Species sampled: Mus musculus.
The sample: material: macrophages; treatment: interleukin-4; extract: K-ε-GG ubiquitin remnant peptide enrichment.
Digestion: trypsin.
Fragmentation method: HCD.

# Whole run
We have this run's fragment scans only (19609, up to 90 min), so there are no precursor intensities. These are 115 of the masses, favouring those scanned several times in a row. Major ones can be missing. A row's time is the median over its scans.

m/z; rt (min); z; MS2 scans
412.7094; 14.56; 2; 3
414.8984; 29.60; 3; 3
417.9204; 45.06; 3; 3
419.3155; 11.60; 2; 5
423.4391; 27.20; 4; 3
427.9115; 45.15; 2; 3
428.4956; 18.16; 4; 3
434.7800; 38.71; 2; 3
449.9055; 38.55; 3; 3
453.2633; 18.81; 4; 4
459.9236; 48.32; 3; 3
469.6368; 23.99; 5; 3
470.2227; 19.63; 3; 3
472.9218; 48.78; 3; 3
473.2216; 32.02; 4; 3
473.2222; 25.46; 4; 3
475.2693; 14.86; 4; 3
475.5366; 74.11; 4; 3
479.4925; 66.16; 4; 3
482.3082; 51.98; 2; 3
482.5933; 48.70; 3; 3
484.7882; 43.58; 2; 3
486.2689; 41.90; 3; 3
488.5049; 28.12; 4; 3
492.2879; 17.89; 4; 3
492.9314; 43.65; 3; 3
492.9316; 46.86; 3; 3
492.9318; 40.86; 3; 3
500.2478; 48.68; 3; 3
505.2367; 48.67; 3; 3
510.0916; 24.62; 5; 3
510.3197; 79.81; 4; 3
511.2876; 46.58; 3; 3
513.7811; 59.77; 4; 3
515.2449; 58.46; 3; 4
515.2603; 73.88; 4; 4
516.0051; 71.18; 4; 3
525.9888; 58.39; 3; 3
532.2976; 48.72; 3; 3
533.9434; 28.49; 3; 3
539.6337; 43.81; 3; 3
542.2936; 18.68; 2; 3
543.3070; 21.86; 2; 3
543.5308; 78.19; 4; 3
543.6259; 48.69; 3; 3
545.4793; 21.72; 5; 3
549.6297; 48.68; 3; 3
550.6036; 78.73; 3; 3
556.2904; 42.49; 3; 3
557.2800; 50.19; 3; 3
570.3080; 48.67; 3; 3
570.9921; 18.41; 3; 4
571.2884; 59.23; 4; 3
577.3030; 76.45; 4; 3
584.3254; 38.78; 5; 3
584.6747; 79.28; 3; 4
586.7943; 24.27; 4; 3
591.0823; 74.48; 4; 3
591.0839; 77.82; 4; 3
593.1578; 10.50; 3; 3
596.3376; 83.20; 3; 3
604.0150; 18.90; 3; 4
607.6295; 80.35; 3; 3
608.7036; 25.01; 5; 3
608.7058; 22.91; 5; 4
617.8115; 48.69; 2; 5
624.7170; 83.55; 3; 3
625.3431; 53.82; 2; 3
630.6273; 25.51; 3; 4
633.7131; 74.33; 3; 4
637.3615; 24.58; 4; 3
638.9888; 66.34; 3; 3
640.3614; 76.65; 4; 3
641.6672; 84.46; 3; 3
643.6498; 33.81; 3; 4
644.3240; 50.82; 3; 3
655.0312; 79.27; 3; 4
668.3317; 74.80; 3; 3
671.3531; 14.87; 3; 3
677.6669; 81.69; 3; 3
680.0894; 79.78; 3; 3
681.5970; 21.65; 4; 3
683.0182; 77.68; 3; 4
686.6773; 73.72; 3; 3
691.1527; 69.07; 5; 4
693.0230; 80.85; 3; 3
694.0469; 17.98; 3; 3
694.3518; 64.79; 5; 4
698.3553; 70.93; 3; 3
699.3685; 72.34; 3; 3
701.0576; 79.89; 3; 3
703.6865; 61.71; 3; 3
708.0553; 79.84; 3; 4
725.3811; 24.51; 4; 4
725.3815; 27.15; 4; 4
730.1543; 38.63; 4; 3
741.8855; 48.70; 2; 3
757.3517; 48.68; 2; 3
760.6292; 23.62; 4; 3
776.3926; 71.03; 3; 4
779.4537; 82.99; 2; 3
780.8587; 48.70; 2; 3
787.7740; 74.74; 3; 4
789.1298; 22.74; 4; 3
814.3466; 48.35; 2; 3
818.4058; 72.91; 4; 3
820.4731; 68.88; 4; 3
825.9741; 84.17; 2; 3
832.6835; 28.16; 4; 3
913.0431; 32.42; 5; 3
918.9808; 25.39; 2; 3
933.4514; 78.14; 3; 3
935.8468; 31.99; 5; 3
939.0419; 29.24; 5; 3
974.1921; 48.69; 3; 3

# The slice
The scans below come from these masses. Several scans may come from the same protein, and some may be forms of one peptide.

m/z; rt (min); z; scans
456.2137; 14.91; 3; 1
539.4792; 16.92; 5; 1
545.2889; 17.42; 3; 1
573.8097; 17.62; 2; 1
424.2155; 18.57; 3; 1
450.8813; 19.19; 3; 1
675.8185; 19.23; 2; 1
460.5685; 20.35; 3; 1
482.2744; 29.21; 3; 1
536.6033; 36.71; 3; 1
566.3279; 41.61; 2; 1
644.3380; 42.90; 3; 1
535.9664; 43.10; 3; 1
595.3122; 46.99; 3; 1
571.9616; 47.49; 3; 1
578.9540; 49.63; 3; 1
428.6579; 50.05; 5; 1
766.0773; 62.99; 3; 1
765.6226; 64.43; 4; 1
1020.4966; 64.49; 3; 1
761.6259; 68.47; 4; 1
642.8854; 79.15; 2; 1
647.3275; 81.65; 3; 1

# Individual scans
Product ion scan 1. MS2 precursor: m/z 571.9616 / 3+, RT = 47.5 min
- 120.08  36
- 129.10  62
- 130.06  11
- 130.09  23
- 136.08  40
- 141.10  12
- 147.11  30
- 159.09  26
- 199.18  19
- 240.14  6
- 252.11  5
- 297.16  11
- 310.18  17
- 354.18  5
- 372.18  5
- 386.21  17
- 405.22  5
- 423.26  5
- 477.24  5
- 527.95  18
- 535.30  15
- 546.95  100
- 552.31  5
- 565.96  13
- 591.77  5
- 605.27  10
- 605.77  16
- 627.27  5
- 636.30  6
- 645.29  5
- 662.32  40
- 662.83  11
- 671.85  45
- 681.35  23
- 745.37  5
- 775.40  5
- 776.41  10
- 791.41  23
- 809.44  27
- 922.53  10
Proposed sequence: EK[GG]GSEFLKEELYK - very strong, 99%
Protein: Guanine nucleotide exchange factor for Rab-3A (Rab3il1, Q8VDV3)
Assigned peaks: 120.08 is imm(F); 129.10 is y1-H2O; 130.09 is y1-NH3; 136.08 is imm(Y); 147.11 is y1; 310.18 is y2; 354.18 is b2-H2O; 405.22 is y6(2+); 423.26 is y3; 535.30 is y8(2+); 552.31 is y4; 565.96 is parent-H2O(3+); 627.27 is b5-H2O; 645.29 is b5; 671.85 is y11(2+); 681.35 is y5; 809.44 is y6; 922.53 is y7

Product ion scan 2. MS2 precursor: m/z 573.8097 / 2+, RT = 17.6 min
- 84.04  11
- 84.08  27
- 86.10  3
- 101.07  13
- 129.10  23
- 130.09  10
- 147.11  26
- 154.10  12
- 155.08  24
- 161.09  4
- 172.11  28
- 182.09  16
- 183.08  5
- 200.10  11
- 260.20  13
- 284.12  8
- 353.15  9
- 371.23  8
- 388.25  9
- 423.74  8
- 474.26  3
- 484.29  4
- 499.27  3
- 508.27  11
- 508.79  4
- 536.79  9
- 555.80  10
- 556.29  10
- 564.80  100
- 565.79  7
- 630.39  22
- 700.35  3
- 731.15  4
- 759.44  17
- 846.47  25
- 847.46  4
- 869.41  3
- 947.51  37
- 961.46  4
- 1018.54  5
Proposed sequence: QATSEK[GG]QLK - very strong, 99%
Protein: Guanine nucleotide exchange factor for Rab-3A (Rab3il1, Q8VDV3)
Assigned peaks: 84.04 is imm(E-H2O); 84.08 is imm(K-NH3); 86.10 is imm(L/I); 101.07 is a1; 129.10 is y1-H2O; 130.09 is y1-NH3; 147.11 is y1; 172.11 is a2; 182.09 is b2-H2O; 183.08 is b2-NH3; 200.10 is b2; 260.20 is y2; 284.12 is b3-NH3; 371.23 is y3-NH3; 388.25 is y3; 423.74 is y6(2+); 474.26 is y7(2+); 484.29 is internal K[GG]QL; 564.80 is parent-H2O(2+); 630.39 is y4; 759.44 is y5; 846.47 is y6; 869.41 is b7-H2O; 947.51 is y7; 1018.54 is y8

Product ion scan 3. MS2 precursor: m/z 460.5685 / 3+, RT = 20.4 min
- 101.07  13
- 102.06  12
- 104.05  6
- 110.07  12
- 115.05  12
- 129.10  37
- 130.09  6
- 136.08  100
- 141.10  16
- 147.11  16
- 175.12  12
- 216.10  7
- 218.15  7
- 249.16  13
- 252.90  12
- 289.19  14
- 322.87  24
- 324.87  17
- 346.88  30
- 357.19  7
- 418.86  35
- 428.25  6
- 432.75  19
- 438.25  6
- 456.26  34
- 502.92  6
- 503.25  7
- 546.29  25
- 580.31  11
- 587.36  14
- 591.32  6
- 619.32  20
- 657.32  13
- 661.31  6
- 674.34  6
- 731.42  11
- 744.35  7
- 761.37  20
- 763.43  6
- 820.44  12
Proposed sequence: K[GG]GGVYSQEQAAK - very strong, 99%
Protein: Guanine nucleotide-binding protein-like 3-like protein (Gnl3l, Q6PGG6)
Assigned peaks: 101.07 is imm(Q); 102.06 is imm(E); 115.05 is internal GG; 129.10 is y1-H2O; 130.09 is y1-NH3; 136.08 is imm(Y); 147.11 is y1; 216.10 is internal SQ; 218.15 is y2; 289.19 is y3; 357.19 is b3; 438.25 is b4-H2O; 456.26 is b4; 503.25 is y9-H2O(2+); 546.29 is y5; 591.32 is a5; 619.32 is b5; 657.32 is y6-NH3; 674.34 is y6; 744.35 is y7-NH3; 761.37 is y7

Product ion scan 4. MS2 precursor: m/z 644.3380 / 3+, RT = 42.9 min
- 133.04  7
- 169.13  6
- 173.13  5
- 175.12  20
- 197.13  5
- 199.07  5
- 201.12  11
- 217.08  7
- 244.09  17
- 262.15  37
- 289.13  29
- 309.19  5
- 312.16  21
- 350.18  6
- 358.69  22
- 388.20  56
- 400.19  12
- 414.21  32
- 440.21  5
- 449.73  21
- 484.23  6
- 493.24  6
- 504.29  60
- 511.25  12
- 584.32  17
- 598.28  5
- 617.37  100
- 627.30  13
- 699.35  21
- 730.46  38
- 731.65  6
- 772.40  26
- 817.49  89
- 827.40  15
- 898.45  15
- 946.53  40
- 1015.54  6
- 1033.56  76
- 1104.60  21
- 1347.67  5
Proposed sequence: C[Carbamidomethyl]KVPVDQASESLLK[GG]SR - very strong, 99%
Protein: Guanine nucleotide-binding protein-like 3-like protein (Gnl3l, Q6PGG6)
Assigned peaks: 133.04 is a1; 169.13 is internal VP-CO; 173.13 is internal SL-CO; 175.12 is y1; 197.13 is internal VP; 199.07 is internal SE-H2O; 201.12 is internal SL; 217.08 is internal SE; 244.09 is internal DQ; 262.15 is y2; 289.13 is b2; 309.19 is y4(2+); 312.16 is internal PVD; 350.18 is b6(2+); 388.20 is b3; 414.21 is b7(2+); 440.21 is internal PVDQ; 449.73 is b8(2+); 484.23 is b9-H2O(2+); 493.24 is b9(2+); 504.29 is y3; 511.25 is internal PVDQA; 584.32 is b5; 598.28 is internal PVDQAS; 617.37 is y4; 699.35 is b6; 730.46 is y5; 772.40 is y13(2+); 817.49 is y6; 827.40 is b7; 898.45 is b8; 946.53 is y7; 1015.54 is y8-H2O; 1033.56 is y8; 1104.60 is y9; 1347.67 is y11

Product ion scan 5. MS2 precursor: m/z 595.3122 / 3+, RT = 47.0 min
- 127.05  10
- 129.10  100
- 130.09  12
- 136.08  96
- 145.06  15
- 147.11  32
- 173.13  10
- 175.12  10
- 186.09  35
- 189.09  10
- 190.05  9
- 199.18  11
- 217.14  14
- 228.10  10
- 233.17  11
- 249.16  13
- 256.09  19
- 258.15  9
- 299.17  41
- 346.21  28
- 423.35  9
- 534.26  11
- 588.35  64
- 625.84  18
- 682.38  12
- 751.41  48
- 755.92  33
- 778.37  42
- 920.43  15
Proposed sequence: GSEFLKEELYK[GG]AQK - very strong, 99%
Protein: Guanine nucleotide exchange factor for Rab-3A (Rab3il1, Q8VDV3)
Assigned peaks: 127.05 is b2-H2O; 129.10 is y1-H2O; 130.09 is y1-NH3; 136.08 is imm(Y); 145.06 is b2; 147.11 is y1; 256.09 is b3-H2O; 258.15 is y2-NH3; 346.21 is y3; 588.35 is y4; 625.84 is y9(2+); 682.38 is y10(2+); 751.41 is y5; 755.92 is y11(2+); 920.43 is b8

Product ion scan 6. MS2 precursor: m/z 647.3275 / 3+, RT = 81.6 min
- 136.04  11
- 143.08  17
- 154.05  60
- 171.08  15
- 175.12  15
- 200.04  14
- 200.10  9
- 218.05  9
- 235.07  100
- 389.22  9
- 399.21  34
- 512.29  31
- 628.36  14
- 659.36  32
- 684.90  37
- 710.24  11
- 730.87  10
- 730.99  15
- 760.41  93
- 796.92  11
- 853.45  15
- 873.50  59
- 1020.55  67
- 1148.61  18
Proposed sequence: SM[Oxidation]IGSTAQQFLTFLSHR - very strong, 99%
Protein: Phosphatidylinositol 3,4,5-trisphosphate 5-phosphatase 2 (Inppl1, Q6P549)
Assigned peaks: 171.08 is b2-CH4SO; 175.12 is y1; 200.10 is internal AQ; 235.07 is b2; 399.21 is y3; 512.29 is y4; 659.36 is y5; 760.41 is y6; 796.92 is y14(2+); 853.45 is y15(2+); 873.50 is y7; 1020.55 is y8; 1148.61 is y9

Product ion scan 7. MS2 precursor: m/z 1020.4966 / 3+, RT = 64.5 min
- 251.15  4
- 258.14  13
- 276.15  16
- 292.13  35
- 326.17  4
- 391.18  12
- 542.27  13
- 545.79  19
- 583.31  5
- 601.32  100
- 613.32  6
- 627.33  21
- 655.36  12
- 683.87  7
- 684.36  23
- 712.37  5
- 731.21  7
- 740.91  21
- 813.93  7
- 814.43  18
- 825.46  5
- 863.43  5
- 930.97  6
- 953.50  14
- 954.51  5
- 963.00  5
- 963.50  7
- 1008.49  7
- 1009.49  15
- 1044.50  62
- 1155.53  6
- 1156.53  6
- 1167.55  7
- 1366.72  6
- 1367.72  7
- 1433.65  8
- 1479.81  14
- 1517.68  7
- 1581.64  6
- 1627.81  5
Proposed sequence: YQIHLGLQHYLIM[Oxidation]TC[Carbamidomethyl]QPSC[Carbamidomethyl]VPLDEK - very strong, 99%
Protein: Arylsulfatase B (Arsb, P50429)
Assigned peaks: 251.15 is internal IH; 258.14 is y2-H2O; 276.15 is y2; 292.13 is b2; 326.17 is internal PLD; 391.18 is y3; 542.27 is b4; 545.79 is b9(2+); 583.31 is y5-H2O; 601.32 is y5; 627.33 is b10(2+); 655.36 is b5; 683.87 is b11(2+); 712.37 is b6; 813.93 is b13(2+); 825.46 is b7; 1008.49 is b16(2+); 1044.50 is y9; 1155.53 is y10-NH3; 1156.53 is y10-NH3+i; 1366.72 is b11; 1367.72 is b11+i; 1433.65 is y12; 1479.81 is b12

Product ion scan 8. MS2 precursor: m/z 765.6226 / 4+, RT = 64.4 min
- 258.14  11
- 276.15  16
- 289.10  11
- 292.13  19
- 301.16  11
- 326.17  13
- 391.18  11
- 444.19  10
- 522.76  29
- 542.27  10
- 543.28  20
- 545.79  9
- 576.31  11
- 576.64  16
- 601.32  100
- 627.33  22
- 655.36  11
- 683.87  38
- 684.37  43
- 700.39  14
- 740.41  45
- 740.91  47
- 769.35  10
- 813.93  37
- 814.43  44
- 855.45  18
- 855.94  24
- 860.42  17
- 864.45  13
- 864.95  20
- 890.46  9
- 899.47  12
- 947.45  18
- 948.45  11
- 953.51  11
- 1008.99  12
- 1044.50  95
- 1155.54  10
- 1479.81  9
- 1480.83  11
The same neutral mass as scan 7, in a different charge state and at about the same time. Recurring here: scan 7's b10(2+), b11(2+), b12, b13(2+), y2, y3, y5 and y9.
Proposed sequence: YQIHLGLQHYLIM[Oxidation]TC[Carbamidomethyl]QPSC[Carbamidomethyl]VPLDEK - very strong, 99%
Protein: Arylsulfatase B (Arsb, P50429)
Assigned peaks: 258.14 is y2-H2O; 276.15 is y2; 289.10 is internal C[Carbamidomethyl]Q; 292.13 is b2; 301.16 is y5(2+); 326.17 is internal PLD; 391.18 is y3; 444.19 is internal PSC[Carbamidomethyl]V; 522.76 is y9(2+); 542.27 is b4; 545.79 is b9(2+); 601.32 is y5; 627.33 is b10(2+); 655.36 is b5; 683.87 is b11(2+); 684.37 is b11(2+)+i; 700.39 is y6; 740.41 is b12(2+); 740.91 is b12(2+)+i; 813.93 is b13(2+); 814.43 is b13(2+)+i; 855.45 is b14-H2O(2+); 855.94 is b14-NH3(2+); 860.42 is y7; 864.45 is b14(2+); 864.95 is b14(2+)+i; 947.45 is y8; 1044.50 is y9; 1155.54 is y10-NH3; 1479.81 is b12

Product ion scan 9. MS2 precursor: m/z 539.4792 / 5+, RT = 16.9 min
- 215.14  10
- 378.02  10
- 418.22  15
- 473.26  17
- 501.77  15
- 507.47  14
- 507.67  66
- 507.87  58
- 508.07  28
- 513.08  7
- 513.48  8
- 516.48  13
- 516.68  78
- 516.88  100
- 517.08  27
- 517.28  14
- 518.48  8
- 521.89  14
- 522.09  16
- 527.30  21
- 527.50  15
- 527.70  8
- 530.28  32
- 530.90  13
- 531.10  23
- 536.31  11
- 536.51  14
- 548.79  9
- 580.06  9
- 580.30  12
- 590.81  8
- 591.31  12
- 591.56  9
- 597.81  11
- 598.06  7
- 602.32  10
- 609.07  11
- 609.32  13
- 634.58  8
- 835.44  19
Proposed sequence: none found

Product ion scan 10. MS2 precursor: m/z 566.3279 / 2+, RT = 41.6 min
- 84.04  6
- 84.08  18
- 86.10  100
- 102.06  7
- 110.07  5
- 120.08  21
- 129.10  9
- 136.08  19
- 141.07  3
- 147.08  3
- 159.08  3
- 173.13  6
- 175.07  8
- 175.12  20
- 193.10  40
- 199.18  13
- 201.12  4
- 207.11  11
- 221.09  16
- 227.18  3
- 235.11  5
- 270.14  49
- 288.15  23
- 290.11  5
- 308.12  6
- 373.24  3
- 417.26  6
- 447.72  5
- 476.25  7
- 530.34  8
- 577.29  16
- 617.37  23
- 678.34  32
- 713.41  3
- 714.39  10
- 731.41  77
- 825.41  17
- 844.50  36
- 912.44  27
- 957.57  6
Proposed sequence: SSLINSLK[GG]R - very strong, 99%
Protein: Guanine nucleotide-binding protein-like 3-like protein (Gnl3l, Q6PGG6)
Assigned peaks: 86.10 is imm(L/I); 147.08 is a2; 173.13 is internal SL-CO; 175.07 is b2; 175.12 is y1; 199.18 is internal LI-CO; 201.12 is internal SL; 227.18 is internal LI; 270.14 is b3-H2O; 288.15 is b3; 417.26 is y2; 530.34 is y3; 617.37 is y4; 713.41 is y5-H2O; 714.39 is y5-NH3; 731.41 is y5; 844.50 is y6
Probable second peptide in the scan: GYSFTTTAER (2+), giving 221.09 is b2; 308.12 is b3; 476.25 is y4; 577.29 is y5; 678.34 is y6; 825.41 is y7; 912.44 is y8

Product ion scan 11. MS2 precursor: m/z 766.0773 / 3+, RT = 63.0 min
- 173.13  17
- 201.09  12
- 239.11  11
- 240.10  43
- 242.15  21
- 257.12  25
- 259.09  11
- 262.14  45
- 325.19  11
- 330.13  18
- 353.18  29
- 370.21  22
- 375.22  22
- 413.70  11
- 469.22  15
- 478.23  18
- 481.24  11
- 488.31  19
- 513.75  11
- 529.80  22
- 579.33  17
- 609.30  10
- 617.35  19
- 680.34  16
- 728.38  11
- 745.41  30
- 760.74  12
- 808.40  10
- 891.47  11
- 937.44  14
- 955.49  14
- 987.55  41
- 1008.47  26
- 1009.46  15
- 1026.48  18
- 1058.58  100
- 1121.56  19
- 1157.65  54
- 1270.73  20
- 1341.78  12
Proposed sequence: QQLQQAEEALVAK[GG]QELIDK - very strong, 99%
Protein: NF-kappa-B essential modulator (Ikbkg, O88522)
Assigned peaks: 201.09 is internal AE; 239.11 is b2-H2O; 240.10 is b2-NH3; 242.15 is internal QL; 257.12 is b2; 259.09 is internal EE; 262.14 is y2; 330.13 is internal AEE; 353.18 is b3-NH3; 370.21 is b3; 375.22 is y3; 481.24 is b4-NH3; 488.31 is y4; 529.80 is y8(2+); 579.33 is y9(2+); 609.30 is b5-NH3; 617.35 is y5; 680.34 is b6-NH3; 728.38 is y6-NH3; 745.41 is y6; 808.40 is b7-H2O; 891.47 is y15-NH3(2+); 937.44 is b8-H2O; 987.55 is y7; 1008.47 is b9-H2O; 1009.46 is b9-NH3; 1026.48 is b9; 1058.58 is y8; 1121.56 is b10-H2O; 1157.65 is y9; 1270.73 is y10; 1341.78 is y11

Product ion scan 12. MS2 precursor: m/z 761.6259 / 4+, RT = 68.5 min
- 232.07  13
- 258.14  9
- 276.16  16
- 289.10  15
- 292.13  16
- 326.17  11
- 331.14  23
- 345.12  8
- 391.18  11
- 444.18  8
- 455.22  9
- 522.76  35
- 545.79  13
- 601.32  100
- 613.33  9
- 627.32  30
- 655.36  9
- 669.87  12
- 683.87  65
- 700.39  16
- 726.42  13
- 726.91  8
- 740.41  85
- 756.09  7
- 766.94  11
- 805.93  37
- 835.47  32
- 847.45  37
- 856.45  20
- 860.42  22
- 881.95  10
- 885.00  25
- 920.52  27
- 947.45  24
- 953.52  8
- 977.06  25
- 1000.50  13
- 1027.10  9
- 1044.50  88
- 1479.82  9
Relative to scan 8, the neutral mass is about 15.99 Da lighter. The peaks in common include scan 8's y2, y3, y5, y6, y7, y8, y9 and y9(2+). Shifted by that mass, divided by the ion's charge: that scan's b13(2+) to 805.93, b14(2+) to 856.45.
Proposed sequence: YQIHLGLQHYLIMTC[Carbamidomethyl]QPSC[Carbamidomethyl]VPLDEK - very strong, 99%
Protein: Arylsulfatase B (Arsb, P50429)
Assigned peaks: 258.14 is y2-H2O; 276.16 is y2; 289.10 is internal C[Carbamidomethyl]Q; 292.13 is b2; 326.17 is internal PLD; 345.12 is internal PSC[Carbamidomethyl]; 391.18 is y3; 455.22 is internal PLDE; 522.76 is y9(2+); 545.79 is b9(2+); 601.32 is y5; 627.32 is b10(2+); 655.36 is b5; 683.87 is b11(2+); 700.39 is y6; 740.41 is b12(2+); 805.93 is b13(2+); 847.45 is b14-H2O(2+); 856.45 is b14(2+); 860.42 is y7; 947.45 is y8; 953.52 is b8; 1000.50 is b16(2+); 1044.50 is y9; 1479.82 is b12

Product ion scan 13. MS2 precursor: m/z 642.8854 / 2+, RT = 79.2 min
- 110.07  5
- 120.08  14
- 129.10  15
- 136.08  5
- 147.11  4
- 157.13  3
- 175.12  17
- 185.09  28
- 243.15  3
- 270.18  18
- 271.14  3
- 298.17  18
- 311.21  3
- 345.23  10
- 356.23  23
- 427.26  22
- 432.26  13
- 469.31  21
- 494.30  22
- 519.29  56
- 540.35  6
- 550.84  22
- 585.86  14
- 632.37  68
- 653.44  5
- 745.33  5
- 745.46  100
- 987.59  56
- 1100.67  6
Proposed sequence: [Acetyl]-AALK[GG]LLSSGLR - very strong, 99%
Protein: Succinyl-CoA:3-ketoacid coenzyme A transferase 1, mitochondrial (Oxct1, Q9D0K2)
Assigned peaks: 175.12 is y1; 185.09 is b2; 270.18 is a3; 298.17 is b3; 345.23 is y3; 356.23 is internal LK[GG]; 427.26 is b7(2+); 432.26 is y4; 469.31 is internal LK[GG]L; 494.30 is y8(2+); 519.29 is y5; 540.35 is internal ALK[GG]L; 550.84 is y9(2+); 632.37 is y6; 745.46 is y7; 987.59 is y8; 1100.67 is y9

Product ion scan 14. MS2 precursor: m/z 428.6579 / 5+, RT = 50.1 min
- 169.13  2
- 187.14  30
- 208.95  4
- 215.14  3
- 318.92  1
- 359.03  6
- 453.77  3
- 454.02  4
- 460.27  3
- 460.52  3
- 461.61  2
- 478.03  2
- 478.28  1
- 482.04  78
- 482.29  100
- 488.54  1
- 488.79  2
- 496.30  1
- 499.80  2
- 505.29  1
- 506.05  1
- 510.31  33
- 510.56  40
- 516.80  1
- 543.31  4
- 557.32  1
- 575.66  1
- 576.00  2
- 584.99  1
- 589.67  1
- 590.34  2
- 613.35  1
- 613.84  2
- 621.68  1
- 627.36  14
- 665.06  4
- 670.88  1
Proposed sequence: no confident match

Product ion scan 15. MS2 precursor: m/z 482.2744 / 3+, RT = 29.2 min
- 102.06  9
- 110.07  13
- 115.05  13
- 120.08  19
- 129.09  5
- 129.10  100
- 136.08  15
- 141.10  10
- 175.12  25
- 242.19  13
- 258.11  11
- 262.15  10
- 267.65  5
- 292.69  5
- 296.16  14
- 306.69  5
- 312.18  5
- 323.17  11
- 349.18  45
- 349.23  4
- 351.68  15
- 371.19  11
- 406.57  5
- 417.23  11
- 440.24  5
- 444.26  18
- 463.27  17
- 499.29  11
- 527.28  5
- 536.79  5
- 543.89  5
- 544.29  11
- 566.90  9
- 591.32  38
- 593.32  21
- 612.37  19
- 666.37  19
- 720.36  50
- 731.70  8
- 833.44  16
Proposed sequence: LKQELLEK[GG]SSR - very strong, 99%
Protein: FK506-binding protein 15 (Fkbp15, Q6P9Q6)
Assigned peaks: 102.06 is imm(E); 175.12 is y1; 242.19 is b2; 258.11 is internal QE; 262.15 is y2; 296.16 is y4(2+); 306.69 is b5(2+); 349.18 is y3; 351.68 is y5-H2O(2+); 371.19 is internal QEL; 417.23 is y6(2+); 499.29 is b4; 591.32 is y4; 593.32 is y9-H2O(2+); 612.37 is b5; 666.37 is y10(2+); 720.36 is y5; 833.44 is y6

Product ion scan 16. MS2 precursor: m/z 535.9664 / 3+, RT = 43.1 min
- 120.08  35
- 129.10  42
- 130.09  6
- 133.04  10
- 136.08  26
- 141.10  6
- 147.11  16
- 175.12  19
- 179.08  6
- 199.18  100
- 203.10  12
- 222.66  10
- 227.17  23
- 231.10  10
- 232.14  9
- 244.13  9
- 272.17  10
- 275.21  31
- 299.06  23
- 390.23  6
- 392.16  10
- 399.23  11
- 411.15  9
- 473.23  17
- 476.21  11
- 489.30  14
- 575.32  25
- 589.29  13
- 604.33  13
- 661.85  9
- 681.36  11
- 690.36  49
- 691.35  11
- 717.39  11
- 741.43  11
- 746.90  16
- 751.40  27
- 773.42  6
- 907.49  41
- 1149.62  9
Proposed sequence: IITEK[GG]GVFDVDKK - very strong, 99%
Protein: Succinyl-CoA:3-ketoacid coenzyme A transferase 1, mitochondrial (Oxct1, Q9D0K2)
Assigned peaks: 120.08 is imm(F); 129.10 is y1-H2O; 130.09 is y1-NH3; 147.11 is y1; 199.18 is a2; 203.10 is internal TE-CO; 227.17 is b2; 231.10 is internal TE; 244.13 is internal DK; 275.21 is y2; 390.23 is y3; 399.23 is internal K[GG]GV; 473.23 is internal TEK[GG]; 489.30 is y4; 575.32 is y9(2+); 604.33 is y5; 681.36 is y11-H2O(2+); 690.36 is y11(2+); 746.90 is y12(2+); 751.40 is y6; 907.49 is y8; 1149.62 is y9

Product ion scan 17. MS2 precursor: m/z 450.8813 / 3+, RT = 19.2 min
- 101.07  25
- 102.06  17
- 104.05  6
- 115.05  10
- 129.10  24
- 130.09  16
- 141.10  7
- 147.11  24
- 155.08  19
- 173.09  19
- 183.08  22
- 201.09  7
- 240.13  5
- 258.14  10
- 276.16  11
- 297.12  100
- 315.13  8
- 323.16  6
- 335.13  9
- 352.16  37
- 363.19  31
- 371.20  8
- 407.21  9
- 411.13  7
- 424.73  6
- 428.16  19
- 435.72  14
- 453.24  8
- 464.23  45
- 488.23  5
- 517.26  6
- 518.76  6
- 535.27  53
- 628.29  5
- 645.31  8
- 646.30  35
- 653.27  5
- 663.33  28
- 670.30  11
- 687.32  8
Proposed sequence: EANMK[GG]QATSEK - very strong, 99%
Protein: Guanine nucleotide exchange factor for Rab-3A (Rab3il1, Q8VDV3)
Assigned peaks: 101.07 is imm(Q); 102.06 is a1; 104.05 is imm(M); 129.10 is y1-H2O; 130.09 is y1-NH3; 147.11 is y1; 173.09 is a2; 183.08 is b2-H2O; 201.09 is b2; 258.14 is y2-H2O; 276.16 is y2; 297.12 is b3-H2O; 315.13 is b3; 323.16 is y6-H2O(2+); 363.19 is y3; 371.20 is internal K[GG]Q; 428.16 is b4-H2O; 453.24 is y7(2+); 464.23 is y4; 488.23 is internal NMK[GG]; 517.26 is y5-H2O; 518.76 is y8(2+); 535.27 is y5; 645.31 is y6-H2O; 646.30 is y6-NH3; 663.33 is y6; 670.30 is b5-H2O

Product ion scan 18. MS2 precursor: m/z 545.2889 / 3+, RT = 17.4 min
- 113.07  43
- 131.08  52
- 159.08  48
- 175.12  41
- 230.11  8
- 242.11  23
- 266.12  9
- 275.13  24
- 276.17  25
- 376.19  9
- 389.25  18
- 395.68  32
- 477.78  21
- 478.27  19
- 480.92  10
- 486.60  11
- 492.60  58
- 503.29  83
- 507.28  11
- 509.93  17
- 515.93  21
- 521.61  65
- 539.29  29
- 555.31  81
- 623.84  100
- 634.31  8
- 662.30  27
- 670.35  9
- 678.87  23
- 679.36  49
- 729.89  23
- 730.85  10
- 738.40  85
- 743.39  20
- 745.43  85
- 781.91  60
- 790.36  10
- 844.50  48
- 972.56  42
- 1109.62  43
Proposed sequence: ASTQHHQVK[GG]NLTR - very strong, 99%
Protein: Guanine nucleotide-binding protein-like 3-like protein (Gnl3l, Q6PGG6)
Assigned peaks: 131.08 is a2; 159.08 is b2; 175.12 is y1; 230.11 is internal TQ; 242.11 is b3-H2O; 266.12 is internal QH; 275.13 is internal HH; 276.17 is y2; 389.25 is y3; 395.68 is b7(2+); 477.78 is y7-H2O(2+); 478.27 is y7-NH3(2+); 492.60 is y11(3+); 503.29 is y4; 521.61 is y12(3+); 539.29 is parent-H2O(3+); 555.31 is y8(2+); 623.84 is y9(2+); 634.31 is a6; 662.30 is b6; 678.87 is y10-H2O(2+); 679.36 is y10-NH3(2+); 729.89 is y11-NH3(2+); 738.40 is y11(2+); 745.43 is y5; 781.91 is y12(2+); 790.36 is b7; 844.50 is y6; 972.56 is y7; 1109.62 is y8

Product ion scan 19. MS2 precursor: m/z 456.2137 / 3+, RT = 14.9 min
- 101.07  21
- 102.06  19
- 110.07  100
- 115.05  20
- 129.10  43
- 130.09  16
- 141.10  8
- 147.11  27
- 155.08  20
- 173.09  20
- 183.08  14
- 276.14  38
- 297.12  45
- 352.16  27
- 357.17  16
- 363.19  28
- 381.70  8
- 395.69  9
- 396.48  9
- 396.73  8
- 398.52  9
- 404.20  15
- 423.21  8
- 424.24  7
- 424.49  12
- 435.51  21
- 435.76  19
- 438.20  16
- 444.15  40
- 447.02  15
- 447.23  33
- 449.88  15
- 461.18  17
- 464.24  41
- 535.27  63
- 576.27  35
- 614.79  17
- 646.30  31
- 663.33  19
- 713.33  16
Compared with scan 17, this peptide measures about 16.00 Da heavier. Shared peaks include scan 17's y1, y3, y4, y5 and y6.
Proposed sequence: EANM[Oxidation]K[GG]QATSEK - very strong, 99%
Protein: Guanine nucleotide exchange factor for Rab-3A (Rab3il1, Q8VDV3)
Assigned peaks: 101.07 is imm(Q); 102.06 is a1; 129.10 is y1-H2O; 130.09 is y1-NH3; 147.11 is y1; 173.09 is a2; 183.08 is b2-H2O; 297.12 is b3-H2O; 363.19 is y3; 444.15 is b4-H2O; 464.24 is y4; 535.27 is y5; 646.30 is y6-NH3; 663.33 is y6

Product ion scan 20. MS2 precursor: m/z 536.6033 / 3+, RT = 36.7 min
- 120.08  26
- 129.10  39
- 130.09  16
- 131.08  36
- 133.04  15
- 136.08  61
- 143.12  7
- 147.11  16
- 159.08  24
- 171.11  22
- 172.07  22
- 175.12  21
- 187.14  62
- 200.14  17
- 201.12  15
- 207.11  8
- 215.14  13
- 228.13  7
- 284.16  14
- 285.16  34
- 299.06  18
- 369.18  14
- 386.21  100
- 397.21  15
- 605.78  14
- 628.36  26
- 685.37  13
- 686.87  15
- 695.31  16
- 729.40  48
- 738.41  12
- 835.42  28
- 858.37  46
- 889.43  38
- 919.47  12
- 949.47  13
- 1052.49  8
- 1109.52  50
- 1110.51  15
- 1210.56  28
Proposed sequence: IGNLTGYC[Carbamidomethyl]TK[GG]PNR - very strong, 99%
Protein: Guanine nucleotide-binding protein-like 3-like protein (Gnl3l, Q6PGG6)
Assigned peaks: 131.08 is internal TG-CO; 133.04 is imm(C(cam)); 136.08 is imm(Y); 143.12 is a2; 159.08 is internal TG; 171.11 is b2; 172.07 is internal GN; 175.12 is y1; 187.14 is internal LT-CO; 200.14 is internal NL-CO; 215.14 is internal LT; 228.13 is internal NL; 285.16 is b3; 369.18 is y3-NH3; 386.21 is y3; 605.78 is y9(2+); 628.36 is y4; 729.40 is y5; 889.43 is y6; 1052.49 is y7; 1109.52 is y8; 1210.56 is y9

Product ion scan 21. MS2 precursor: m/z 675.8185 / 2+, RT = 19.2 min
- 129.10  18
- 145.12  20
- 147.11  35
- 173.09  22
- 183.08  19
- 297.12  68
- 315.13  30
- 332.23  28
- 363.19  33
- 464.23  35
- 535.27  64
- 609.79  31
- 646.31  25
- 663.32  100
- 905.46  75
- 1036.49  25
The same neutral mass as scan 17, at another charge and at about the same time. Shared peaks include scan 17's b3, y1, y3, y4, y5 and y6.
Proposed sequence: EANMK[GG]QATSEK - very strong, 99%
Protein: Guanine nucleotide exchange factor for Rab-3A (Rab3il1, Q8VDV3)
Assigned peaks: 129.10 is y1-H2O; 147.11 is y1; 173.09 is a2; 183.08 is b2-H2O; 297.12 is b3-H2O; 315.13 is b3; 363.19 is y3; 464.23 is y4; 535.27 is y5; 646.31 is y6-NH3; 663.32 is y6; 905.46 is y7; 1036.49 is y8

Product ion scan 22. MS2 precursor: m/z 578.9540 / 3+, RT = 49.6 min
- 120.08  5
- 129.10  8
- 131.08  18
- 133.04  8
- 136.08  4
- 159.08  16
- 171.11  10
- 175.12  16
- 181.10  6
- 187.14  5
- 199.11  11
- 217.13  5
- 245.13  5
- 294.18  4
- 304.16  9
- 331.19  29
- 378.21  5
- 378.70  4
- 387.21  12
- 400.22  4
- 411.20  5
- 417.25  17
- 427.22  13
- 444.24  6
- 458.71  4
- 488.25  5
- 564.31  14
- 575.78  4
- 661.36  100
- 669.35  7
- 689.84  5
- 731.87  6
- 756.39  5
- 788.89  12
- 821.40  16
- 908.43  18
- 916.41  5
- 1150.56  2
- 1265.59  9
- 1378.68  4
Proposed sequence: ASPTLDK[GG]SC[Carbamidomethyl]PFLER - very strong, 99%
Protein: Guanine nucleotide exchange factor for Rab-3A (Rab3il1, Q8VDV3)
Assigned peaks: 120.08 is imm(F); 131.08 is a2; 133.04 is imm(C(cam)); 159.08 is b2; 171.11 is internal PT-CO; 175.12 is y1; 181.10 is internal PT-H2O; 199.11 is internal PT; 217.13 is internal PF-CO; 245.13 is internal PF; 304.16 is y2; 331.19 is y5(2+); 400.22 is y3-NH3; 411.20 is y6(2+); 417.25 is y3; 427.22 is internal PTLD; 564.31 is y4; 575.78 is y8(2+); 661.36 is y5; 669.35 is internal PTLDK[GG]; 689.84 is y10(2+); 756.39 is internal PTLDK[GG]S; 788.89 is y12(2+); 821.40 is y6; 908.43 is y7; 1150.56 is y8; 1265.59 is y9; 1378.68 is y10

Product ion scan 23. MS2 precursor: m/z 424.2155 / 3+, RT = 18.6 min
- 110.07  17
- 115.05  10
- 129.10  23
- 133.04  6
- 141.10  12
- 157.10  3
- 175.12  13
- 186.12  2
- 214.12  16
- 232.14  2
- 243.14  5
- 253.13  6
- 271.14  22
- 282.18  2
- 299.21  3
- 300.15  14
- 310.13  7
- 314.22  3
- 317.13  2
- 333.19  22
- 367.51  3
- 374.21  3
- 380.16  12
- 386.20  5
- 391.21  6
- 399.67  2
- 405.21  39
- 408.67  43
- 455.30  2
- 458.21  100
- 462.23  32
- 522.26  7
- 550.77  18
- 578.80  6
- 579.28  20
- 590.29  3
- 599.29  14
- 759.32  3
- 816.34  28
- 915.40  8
Proposed sequence: LK[GG]VGC[Carbamidomethyl]HESAR - very strong, 99%
Protein: NF-kappa-B essential modulator (Ikbkg, O88522)
Assigned peaks: 110.07 is imm(H); 129.10 is internal VG-CO; 133.04 is imm(C(cam)); 157.10 is internal VG; 175.12 is y1; 300.15 is y5(2+); 317.13 is internal VGC[Carbamidomethyl]; 333.19 is y3; 380.16 is y6(2+); 399.67 is y7-H2O(2+); 405.21 is b6(2+); 408.67 is y7(2+); 455.30 is b3; 458.21 is y8(2+); 462.23 is y4; 579.28 is y9(2+); 599.29 is y5; 759.32 is y6; 816.34 is y7; 915.40 is y8

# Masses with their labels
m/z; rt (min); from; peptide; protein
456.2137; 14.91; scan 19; EANM[Oxidation]K[GG]QATSEK; Rab3il1
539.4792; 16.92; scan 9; not assigned; -
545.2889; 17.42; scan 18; ASTQHHQVK[GG]NLTR; Gnl3l
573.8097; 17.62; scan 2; QATSEK[GG]QLK; Rab3il1
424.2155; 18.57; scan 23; LK[GG]VGC[Carbamidomethyl]HESAR; Ikbkg
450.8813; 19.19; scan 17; EANMK[GG]QATSEK; Rab3il1
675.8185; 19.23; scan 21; EANMK[GG]QATSEK; Rab3il1
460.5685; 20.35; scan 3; K[GG]GGVYSQEQAAK; Gnl3l
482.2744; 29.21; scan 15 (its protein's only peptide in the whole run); LKQELLEK[GG]SSR; Fkbp15 (rests on one peptide)
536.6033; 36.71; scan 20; IGNLTGYC[Carbamidomethyl]TK[GG]PNR; Gnl3l
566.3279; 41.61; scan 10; SSLINSLK[GG]R; Gnl3l
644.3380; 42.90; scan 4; C[Carbamidomethyl]KVPVDQASESLLK[GG]SR; Gnl3l
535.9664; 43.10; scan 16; IITEK[GG]GVFDVDKK; Oxct1
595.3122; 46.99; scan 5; GSEFLKEELYK[GG]AQK; Rab3il1
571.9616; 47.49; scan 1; EK[GG]GSEFLKEELYK; Rab3il1
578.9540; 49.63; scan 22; ASPTLDK[GG]SC[Carbamidomethyl]PFLER; Rab3il1
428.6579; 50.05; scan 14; not assigned; -
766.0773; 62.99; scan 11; QQLQQAEEALVAK[GG]QELIDK; Ikbkg
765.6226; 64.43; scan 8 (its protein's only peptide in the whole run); YQIHLGLQHYLIM[Oxidation]TC[Carbamidomethyl]QPSC[Carbamidomethyl]VPLDEK; Arsb (rests on one peptide)
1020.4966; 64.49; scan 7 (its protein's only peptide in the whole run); YQIHLGLQHYLIM[Oxidation]TC[Carbamidomethyl]QPSC[Carbamidomethyl]VPLDEK; Arsb (rests on one peptide)
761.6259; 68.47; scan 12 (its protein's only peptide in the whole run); YQIHLGLQHYLIMTC[Carbamidomethyl]QPSC[Carbamidomethyl]VPLDEK; Arsb (rests on one peptide)
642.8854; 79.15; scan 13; [Acetyl]-AALK[GG]LLSSGLR; Oxct1
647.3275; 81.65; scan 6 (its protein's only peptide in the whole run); SM[Oxidation]IGSTAQQFLTFLSHR; Inppl1 (rests on one peptide)

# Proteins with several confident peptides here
- Scans 1, 2, 5, 17, 19, 21 and 22: 5 peptides of Guanine nucleotide exchange factor for Rab-3A (Rab3il1, Q8VDV3). These scans cover residues 74-89, 129-142 and 234-247 of its 383 residues.
- Scans 3, 4, 10, 18 and 20: 5 peptides of Guanine nucleotide-binding protein-like 3-like protein (Gnl3l, Q6PGG6). These scans cover residues 194-222, 260-268, 369-380 and 477-489 of its 577 residues.
- Scans 11 and 23: 2 peptides of NF-kappa-B essential modulator (Ikbkg, O88522). These scans cover residues 258-276 and 336-345 of its 412 residues.
- Scans 13 and 16: 2 peptides of Succinyl-CoA:3-ketoacid coenzyme A transferase 1, mitochondrial (Oxct1, Q9D0K2). These scans cover residues 2-12 and 469-481 of its 520 residues.